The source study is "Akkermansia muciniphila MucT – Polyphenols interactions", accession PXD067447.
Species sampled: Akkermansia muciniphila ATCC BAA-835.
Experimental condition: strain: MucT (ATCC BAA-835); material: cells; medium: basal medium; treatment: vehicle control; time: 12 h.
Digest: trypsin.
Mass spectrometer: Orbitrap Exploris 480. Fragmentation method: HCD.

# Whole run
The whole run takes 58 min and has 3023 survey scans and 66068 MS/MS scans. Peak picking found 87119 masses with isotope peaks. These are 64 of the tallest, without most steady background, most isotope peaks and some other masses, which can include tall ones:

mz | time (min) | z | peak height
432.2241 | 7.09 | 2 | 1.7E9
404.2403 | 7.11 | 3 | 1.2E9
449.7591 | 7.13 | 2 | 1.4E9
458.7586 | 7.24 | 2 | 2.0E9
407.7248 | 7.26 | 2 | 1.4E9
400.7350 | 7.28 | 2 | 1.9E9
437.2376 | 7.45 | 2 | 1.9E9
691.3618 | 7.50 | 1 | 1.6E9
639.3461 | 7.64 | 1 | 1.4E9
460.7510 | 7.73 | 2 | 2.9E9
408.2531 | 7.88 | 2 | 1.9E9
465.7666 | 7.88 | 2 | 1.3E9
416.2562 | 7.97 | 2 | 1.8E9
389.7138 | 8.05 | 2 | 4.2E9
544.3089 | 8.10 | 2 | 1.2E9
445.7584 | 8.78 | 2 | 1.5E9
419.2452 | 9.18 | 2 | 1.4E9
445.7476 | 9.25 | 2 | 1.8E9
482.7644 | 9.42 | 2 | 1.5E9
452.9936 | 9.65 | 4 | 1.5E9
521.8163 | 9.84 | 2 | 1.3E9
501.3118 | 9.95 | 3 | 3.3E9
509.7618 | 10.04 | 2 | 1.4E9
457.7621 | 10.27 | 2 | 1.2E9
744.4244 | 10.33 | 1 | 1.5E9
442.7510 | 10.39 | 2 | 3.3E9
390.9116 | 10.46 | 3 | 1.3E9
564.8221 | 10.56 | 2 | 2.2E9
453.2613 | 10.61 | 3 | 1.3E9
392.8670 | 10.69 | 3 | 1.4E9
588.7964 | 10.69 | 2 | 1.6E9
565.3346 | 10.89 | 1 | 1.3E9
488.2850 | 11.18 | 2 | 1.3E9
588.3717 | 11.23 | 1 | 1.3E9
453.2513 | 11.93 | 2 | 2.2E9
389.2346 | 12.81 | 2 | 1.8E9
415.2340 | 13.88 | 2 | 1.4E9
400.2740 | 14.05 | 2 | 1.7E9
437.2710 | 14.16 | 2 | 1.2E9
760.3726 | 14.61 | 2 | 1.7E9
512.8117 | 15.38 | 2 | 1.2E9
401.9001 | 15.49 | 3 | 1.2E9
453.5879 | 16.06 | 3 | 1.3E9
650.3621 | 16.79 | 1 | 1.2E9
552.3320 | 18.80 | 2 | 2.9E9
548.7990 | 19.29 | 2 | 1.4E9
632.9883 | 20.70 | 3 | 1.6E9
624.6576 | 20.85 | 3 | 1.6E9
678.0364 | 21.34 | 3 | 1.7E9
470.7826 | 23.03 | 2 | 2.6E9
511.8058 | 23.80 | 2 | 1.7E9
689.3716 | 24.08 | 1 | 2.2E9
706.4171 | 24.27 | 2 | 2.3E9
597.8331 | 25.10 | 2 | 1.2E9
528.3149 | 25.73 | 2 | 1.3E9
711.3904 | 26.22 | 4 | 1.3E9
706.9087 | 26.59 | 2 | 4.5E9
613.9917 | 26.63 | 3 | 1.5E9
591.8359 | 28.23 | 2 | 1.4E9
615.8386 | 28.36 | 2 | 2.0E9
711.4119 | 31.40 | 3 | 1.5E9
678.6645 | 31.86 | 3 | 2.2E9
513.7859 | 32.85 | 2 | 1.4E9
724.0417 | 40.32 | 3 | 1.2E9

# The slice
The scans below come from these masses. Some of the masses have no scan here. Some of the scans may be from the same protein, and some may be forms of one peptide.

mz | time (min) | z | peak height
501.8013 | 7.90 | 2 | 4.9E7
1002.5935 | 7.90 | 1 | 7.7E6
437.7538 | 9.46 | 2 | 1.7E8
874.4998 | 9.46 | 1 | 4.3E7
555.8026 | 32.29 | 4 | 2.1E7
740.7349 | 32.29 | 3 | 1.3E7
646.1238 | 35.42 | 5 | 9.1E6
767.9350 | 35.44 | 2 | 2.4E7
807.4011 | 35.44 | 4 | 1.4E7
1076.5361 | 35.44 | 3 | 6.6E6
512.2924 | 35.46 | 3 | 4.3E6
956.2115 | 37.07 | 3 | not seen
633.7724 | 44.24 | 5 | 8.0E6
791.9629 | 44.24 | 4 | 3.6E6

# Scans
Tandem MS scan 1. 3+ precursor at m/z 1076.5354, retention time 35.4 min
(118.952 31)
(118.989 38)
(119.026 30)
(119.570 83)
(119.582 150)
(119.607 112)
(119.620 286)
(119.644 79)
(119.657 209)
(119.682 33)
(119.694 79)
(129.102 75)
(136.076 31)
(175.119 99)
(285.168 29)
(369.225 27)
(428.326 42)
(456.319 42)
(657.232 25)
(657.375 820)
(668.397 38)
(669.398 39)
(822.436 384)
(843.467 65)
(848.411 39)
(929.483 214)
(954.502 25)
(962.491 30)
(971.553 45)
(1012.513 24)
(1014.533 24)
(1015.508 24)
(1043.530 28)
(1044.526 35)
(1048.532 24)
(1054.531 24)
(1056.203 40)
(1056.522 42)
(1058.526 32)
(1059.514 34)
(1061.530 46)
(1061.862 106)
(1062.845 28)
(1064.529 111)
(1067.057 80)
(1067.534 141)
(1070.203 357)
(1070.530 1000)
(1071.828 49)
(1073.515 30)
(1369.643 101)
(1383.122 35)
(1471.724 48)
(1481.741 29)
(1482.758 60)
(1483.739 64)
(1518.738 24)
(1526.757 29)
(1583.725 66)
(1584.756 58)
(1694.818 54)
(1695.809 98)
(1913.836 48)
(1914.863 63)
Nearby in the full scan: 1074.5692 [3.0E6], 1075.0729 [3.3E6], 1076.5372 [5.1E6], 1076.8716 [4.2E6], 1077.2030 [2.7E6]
Candidates: {"QRFGFTTVMWDVDTNDWRKPGSSVVAAR isolated at M+1": 0.90}
Assignments: y1+ 175.12; y9+ 843.47; y10+ 971.55; y12++ 657.38; y15++ 822.44; y17++ 929.48; y26++ 1471.72; b2+ 285.17; b11+ 1369.64; b13+ 1583.73; b16+ 1913.84; b27++ 1526.76; parent-H2O+++ 1070.20; parent-NH3+++ 1070.53

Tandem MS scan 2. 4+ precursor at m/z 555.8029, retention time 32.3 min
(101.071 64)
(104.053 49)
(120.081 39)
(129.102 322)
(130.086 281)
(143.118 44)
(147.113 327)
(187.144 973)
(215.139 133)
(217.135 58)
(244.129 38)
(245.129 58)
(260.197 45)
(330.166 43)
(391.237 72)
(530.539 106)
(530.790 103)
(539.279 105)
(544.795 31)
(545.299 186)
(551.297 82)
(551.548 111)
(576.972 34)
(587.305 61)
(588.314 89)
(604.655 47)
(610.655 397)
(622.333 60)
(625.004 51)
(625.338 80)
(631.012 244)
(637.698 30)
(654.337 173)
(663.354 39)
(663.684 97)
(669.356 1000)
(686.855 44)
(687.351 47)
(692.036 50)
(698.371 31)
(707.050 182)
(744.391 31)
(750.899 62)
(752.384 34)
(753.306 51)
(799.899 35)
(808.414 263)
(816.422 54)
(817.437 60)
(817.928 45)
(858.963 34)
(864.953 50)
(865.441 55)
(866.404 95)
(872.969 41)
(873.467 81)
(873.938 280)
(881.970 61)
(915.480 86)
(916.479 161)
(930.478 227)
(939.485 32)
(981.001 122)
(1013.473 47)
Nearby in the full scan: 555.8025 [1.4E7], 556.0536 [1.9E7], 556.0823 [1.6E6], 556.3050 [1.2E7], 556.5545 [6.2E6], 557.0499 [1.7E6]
Candidates: {"TLDKEIRTWTSLRNDMIK": 0.90}
Assignments: y1+ 147.11; y2+ 260.20; y3+ 391.24; y13+++ 545.30; y14++ 881.97; y14+++ 588.31; y15+++ 631.01; y16+++ 669.36; y17+++ 707.05; y17++++ 530.54; b2+ 215.14; b3+ 330.17; b5+ 587.31; b15++ 915.48; b15+++ 610.66; b16++ 981.00; b16+++ 654.34; b17+++ 692.04; y1-H2O+ 129.10; y1-NH3+ 130.09; y12-NH3++ 752.38; y14-H2O++ 872.97; a2+ 187.14; parent-H2O++++ 551.30; parent-NH3++++ 551.55; int(DK) 244.13; imm(M) 104.05; y17++++ 13C 530.79; y14-H2O++ 13C 873.47

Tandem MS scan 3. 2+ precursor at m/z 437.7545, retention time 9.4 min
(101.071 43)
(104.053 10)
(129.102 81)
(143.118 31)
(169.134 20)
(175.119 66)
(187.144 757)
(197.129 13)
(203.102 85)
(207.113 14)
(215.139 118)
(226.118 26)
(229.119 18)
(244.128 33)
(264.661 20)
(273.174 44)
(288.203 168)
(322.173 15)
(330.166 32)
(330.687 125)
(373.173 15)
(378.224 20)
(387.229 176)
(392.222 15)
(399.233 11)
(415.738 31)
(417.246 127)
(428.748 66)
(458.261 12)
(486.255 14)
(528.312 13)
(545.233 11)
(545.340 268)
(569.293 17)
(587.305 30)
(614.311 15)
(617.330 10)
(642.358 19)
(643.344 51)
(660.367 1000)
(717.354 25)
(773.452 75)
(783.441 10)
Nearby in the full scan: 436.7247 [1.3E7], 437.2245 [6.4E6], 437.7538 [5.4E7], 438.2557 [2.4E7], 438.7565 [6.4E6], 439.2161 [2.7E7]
Relative to scan 2, this peptide measures about 1345.69 Da lighter. The peaks in common include that scan's b2+, b3+ and b5+.
Candidates: {"TLDKEIR": 0.99}
Assignments: y1+ 175.12; y2+ 288.20; y3+ 417.25; y4+ 545.34; y4++ 273.17; y5+ 660.37; y5++ 330.69; y6+ 773.45; y6++ 387.23; b2+ 215.14; b3+ 330.17; b4+ 458.26; b5+ 587.31; y3-H2O+ 399.23; y4-NH3+ 528.31; y4-NH3++ 264.66; y5-H2O+ 642.36; y5-NH3+ 643.34; y5-NH3++ 322.17; y6-H2O++ 378.22; b2-H2O+ 197.13; b5-H2O+ 569.29; a2+ 187.14; parent-H2O++ 428.75; int(LD) 229.12; int(DK) 244.13; int(DKE) 373.17; int(LDKE) 486.26

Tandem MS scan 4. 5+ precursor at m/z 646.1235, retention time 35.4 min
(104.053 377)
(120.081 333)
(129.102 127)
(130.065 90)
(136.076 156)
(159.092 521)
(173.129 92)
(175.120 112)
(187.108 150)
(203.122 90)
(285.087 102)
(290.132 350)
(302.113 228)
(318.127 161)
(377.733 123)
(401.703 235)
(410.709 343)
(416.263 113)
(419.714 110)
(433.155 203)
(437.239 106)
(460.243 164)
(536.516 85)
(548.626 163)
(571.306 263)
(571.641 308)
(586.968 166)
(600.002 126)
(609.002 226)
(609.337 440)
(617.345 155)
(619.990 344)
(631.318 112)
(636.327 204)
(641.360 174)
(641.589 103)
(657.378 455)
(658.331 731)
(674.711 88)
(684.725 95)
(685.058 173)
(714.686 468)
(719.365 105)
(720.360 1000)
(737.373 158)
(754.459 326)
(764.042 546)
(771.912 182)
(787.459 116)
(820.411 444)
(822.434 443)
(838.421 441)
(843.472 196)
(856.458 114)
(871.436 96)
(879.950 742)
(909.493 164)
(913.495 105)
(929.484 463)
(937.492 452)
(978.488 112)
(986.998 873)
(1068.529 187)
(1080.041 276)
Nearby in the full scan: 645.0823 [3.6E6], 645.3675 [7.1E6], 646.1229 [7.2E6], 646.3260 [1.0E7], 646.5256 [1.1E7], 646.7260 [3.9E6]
Candidates: {"QRFGFTTVMWDVDTNDWRKPGSSVVAAR": 0.98}
Assignments: y1+ 175.12; y4+ 416.26; y9+ 843.47; y12++ 657.38; y14++ 771.91; y15++ 822.43; y15+++ 548.63; y16++ 879.95; y16+++ 586.97; y17++ 929.48; y17+++ 619.99; y18++ 987.00; y18+++ 658.33; y19++ 1080.04; y19+++ 720.36; y20+++ 764.04; b5+ 636.33; b6+ 737.37; b7+ 838.42; b7++ 419.71; b8+ 937.49; b9+ 1068.53; y16-NH3++ 871.44; y18-NH3++ 978.49; b6-H2O+ 719.37; b7-H2O+ 820.41; b7-H2O++ 410.71; b8-H2O++ 460.24; a8+ 909.49; int(SV) 187.11; int(MW-CO) 290.13; int(WD) 302.11; int(MW) 318.13; int(MWD) 433.16; imm(M) 104.05; imm(F) 120.08; imm(W) 159.09

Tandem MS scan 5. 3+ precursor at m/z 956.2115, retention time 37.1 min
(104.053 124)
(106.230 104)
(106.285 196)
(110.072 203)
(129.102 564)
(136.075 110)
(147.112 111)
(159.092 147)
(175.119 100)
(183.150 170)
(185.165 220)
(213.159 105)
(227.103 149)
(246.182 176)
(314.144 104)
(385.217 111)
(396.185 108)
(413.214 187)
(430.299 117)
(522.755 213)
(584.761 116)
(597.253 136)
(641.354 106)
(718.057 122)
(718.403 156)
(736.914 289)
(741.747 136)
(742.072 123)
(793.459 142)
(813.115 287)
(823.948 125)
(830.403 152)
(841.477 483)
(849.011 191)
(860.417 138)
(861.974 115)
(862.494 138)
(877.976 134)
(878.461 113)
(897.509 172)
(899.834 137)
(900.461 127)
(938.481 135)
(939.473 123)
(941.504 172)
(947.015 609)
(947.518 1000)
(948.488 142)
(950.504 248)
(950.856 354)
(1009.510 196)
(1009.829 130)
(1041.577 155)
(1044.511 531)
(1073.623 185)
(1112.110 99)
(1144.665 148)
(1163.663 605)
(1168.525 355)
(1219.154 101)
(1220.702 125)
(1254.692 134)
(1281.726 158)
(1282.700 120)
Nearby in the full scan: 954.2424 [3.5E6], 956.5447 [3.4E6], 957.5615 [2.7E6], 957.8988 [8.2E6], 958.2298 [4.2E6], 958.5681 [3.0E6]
Candidates: {"AVNGAKPGSIILVHDIHASTVAAVDAIVK": 0.90}
Assignments: y1+ 147.11; y2+ 246.18; y4+ 430.30; y11+ 1073.62; y12+ 1144.67; y13+ 1281.73; y13++ 641.35; y16++ 823.95; y23++ 1163.66; b5+ 413.21; b15++ 736.91; b16++ 793.46; b17++ 861.97; b18++ 897.51; b23++ 1112.11; b25++ 1219.15; b26++ 1254.69; y1-H2O+ 129.10; b5-NH3+ 396.19; b10-NH3+ 878.46; imm(H) 110.07

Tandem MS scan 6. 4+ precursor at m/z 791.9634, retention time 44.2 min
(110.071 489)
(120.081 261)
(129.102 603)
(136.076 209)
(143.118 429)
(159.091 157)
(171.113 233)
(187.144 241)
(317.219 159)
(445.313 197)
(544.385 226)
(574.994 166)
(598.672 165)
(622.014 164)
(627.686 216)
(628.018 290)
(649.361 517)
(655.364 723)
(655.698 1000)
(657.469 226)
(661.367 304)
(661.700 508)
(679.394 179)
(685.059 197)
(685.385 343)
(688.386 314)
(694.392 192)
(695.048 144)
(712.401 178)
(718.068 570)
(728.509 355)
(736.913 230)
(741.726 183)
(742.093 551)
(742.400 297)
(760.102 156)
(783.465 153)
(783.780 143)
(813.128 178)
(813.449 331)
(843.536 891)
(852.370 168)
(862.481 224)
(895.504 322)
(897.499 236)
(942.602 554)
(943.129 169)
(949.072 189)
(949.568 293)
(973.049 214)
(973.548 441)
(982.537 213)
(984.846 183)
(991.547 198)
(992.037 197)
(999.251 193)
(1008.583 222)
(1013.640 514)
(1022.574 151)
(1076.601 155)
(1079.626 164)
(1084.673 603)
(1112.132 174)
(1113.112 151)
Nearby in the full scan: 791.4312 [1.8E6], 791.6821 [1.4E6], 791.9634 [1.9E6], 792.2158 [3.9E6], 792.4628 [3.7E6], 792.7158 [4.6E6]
Against scan 5, the neutral mass is about 298.21 Da heavier. Shared peaks include scan 5's b15++, b18++ and b23++. Moved by the same mass, divided by the ion's charge: scan 5's y1+ to 445.31 (y4+ here), y2+ to 544.39 (y5+ here), y4+ to 728.51 (y7+ here), y16++ to 973.05 (y19++ here).
Candidates: {"AVNGAKPGSIILVHDIHASTVAAVDAIVKGLK": 0.99}
Assignments: y3+ 317.22; y4+ 445.31; y5+ 544.39; y6+ 657.47; y7+ 728.51; y8+ 843.54; y9+ 942.60; y10+ 1013.64; y11+ 1084.67; y19++ 973.05; y20++ 1022.57; b2+ 171.11; b10+ 895.50; b11+ 1008.58; b14++ 679.39; b15++ 736.91; b17+++ 574.99; b18++ 897.50; b18+++ 598.67; b19+++ 627.69; b20++ 991.55; b20+++ 661.37; b21+++ 694.39; b22++ 1076.60; b22+++ 718.07; b23++ 1112.13; y1-H2O+ 129.10; b20-H2O++ 982.54; a2+ 143.12; imm(H) 110.07; b19+++ 13C 628.02; b20+++ 13C 661.70; y19++ 13C 973.55

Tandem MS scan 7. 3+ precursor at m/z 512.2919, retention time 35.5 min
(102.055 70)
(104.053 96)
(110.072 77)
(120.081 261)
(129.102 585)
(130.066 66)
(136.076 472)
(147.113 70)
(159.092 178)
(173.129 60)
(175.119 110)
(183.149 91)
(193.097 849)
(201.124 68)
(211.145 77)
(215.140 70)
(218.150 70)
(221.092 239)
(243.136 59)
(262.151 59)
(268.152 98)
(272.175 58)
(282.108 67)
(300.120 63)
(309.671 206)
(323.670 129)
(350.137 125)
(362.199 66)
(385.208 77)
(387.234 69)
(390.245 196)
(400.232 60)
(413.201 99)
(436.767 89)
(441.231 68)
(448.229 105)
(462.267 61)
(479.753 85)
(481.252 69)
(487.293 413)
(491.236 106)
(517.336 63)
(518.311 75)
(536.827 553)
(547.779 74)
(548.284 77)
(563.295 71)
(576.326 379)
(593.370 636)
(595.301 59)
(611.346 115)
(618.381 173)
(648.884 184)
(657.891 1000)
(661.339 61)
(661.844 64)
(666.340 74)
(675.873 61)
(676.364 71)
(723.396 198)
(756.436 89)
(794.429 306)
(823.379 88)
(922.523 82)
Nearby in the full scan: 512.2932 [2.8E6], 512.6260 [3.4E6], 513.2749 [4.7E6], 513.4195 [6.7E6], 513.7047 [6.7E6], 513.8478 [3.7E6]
Candidates: {"GYELVTVSELIRR": 0.99}
Assignments: y1+ 175.12; y6++ 387.23; y7++ 436.77; y8++ 487.29; y9++ 536.83; y10++ 593.37; y11++ 657.89; b2+ 221.09; b3+ 350.14; y6-NH3+ 756.44; y11-H2O++ 648.88; a2+ 193.10; int(VT-CO) 173.13; int(VT) 201.12; int(EL-CO) 215.14; int(EL) 243.14; imm(E) 102.06; imm(Y) 136.08

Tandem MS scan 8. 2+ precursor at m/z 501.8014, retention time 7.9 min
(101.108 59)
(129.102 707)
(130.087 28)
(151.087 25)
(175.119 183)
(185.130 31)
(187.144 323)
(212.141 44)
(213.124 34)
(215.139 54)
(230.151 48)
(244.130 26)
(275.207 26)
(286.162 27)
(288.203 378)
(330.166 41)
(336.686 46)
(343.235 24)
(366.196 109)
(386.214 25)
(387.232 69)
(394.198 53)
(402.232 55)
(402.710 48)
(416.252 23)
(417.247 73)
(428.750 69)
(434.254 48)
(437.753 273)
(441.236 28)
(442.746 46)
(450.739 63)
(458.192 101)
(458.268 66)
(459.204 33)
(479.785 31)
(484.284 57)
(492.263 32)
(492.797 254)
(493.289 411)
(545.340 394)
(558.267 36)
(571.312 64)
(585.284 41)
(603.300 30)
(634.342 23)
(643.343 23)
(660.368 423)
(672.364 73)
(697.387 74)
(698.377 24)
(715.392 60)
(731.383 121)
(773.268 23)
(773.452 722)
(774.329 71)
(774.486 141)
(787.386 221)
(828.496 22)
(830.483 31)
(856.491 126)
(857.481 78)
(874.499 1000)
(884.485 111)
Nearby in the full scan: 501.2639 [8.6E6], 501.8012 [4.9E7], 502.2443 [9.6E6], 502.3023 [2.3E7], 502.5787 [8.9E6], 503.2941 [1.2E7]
Against scan 3, the neutral mass is about 128.09 Da heavier. Shared peaks include that scan's y1+, y2+, y3+, y4+, y5+, y6+ and y6++. Moved by the same mass: that scan's b2+ to 343.24 (b3+ here), b3+ to 458.27 (b4+ here), b5+ to 715.39 (b6+ here).
Candidates: {"KTLDKEIR": 0.99}
Assignments: y1+ 175.12; y2+ 288.20; y3+ 417.25; y4+ 545.34; y5+ 660.37; y6+ 773.45; y6++ 387.23; y7+ 874.50; y7++ 437.75; b2+ 230.15; b3+ 343.24; b4+ 458.27; b6+ 715.39; y5-NH3+ 643.34; y7-H2O+ 856.49; y7-NH3+ 857.48; y7-H2O++ 428.75; b2-H2O+ 212.14; b2-NH3+ 213.12; b4-NH3+ 441.24; b6-H2O+ 697.39; b6-NH3+ 698.38; a1+ 101.11; parent-H2O++ 492.80; parent-NH3++ 493.29; int(DK) 244.13
Probable second peptide in the scan: TLDTHMKR, charge 2, m/z 501.26; its peaks: b2+ 215.14; b3+ 330.17; y3+ 434.25; y4+ 571.31; y5+ 672.36; y6+ 787.39

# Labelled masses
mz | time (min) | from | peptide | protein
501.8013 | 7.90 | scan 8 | KTLDKEIR | Uncharacterized protein (B2URH0)
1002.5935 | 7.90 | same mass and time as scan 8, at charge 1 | KTLDKEIR | Uncharacterized protein (B2URH0)
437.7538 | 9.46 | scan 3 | TLDKEIR | Uncharacterized protein (B2URH0)
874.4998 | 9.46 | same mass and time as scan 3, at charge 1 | TLDKEIR | Uncharacterized protein (B2URH0)
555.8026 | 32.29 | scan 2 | TLDKEIRTWTSLRNDMIK | Uncharacterized protein (B2URH0)
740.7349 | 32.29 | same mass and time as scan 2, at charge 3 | TLDKEIRTWTSLRNDMIK | Uncharacterized protein (B2URH0)
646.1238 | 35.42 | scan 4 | QRFGFTTVMWDVDTNDWRKPGSSVVAAR | Polysaccharide deacetylase (B2UL49)
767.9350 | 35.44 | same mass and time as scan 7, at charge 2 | GYELVTVSELIRR | Polysaccharide deacetylase (B2UL49)
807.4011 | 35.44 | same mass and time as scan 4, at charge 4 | QRFGFTTVMWDVDTNDWRKPGSSVVAAR | Polysaccharide deacetylase (B2UL49)
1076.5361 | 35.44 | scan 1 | QRFGFTTVMWDVDTNDWRKPGSSVVAAR isolated at M+1 | Polysaccharide deacetylase (B2UL49)
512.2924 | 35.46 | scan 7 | GYELVTVSELIRR | Polysaccharide deacetylase (B2UL49)
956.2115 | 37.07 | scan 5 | AVNGAKPGSIILVHDIHASTVAAVDAIVK | Polysaccharide deacetylase (B2UL49)
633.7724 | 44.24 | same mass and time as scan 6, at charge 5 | AVNGAKPGSIILVHDIHASTVAAVDAIVKGLK | Polysaccharide deacetylase (B2UL49)
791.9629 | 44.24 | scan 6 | AVNGAKPGSIILVHDIHASTVAAVDAIVKGLK | Polysaccharide deacetylase (B2UL49)

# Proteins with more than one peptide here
- Scans 1, 4, 5, 6 and 7: 4 peptides of Polysaccharide deacetylase (Amuc_1500, B2UL49). These scans cover residues 201-260 and 263-275 of its 320 residues.
- Scans 2, 3 and 8: 3 peptides of Uncharacterized protein (Amuc_1230, B2URH0). These scans cover residues 43-61 of its 271 residues.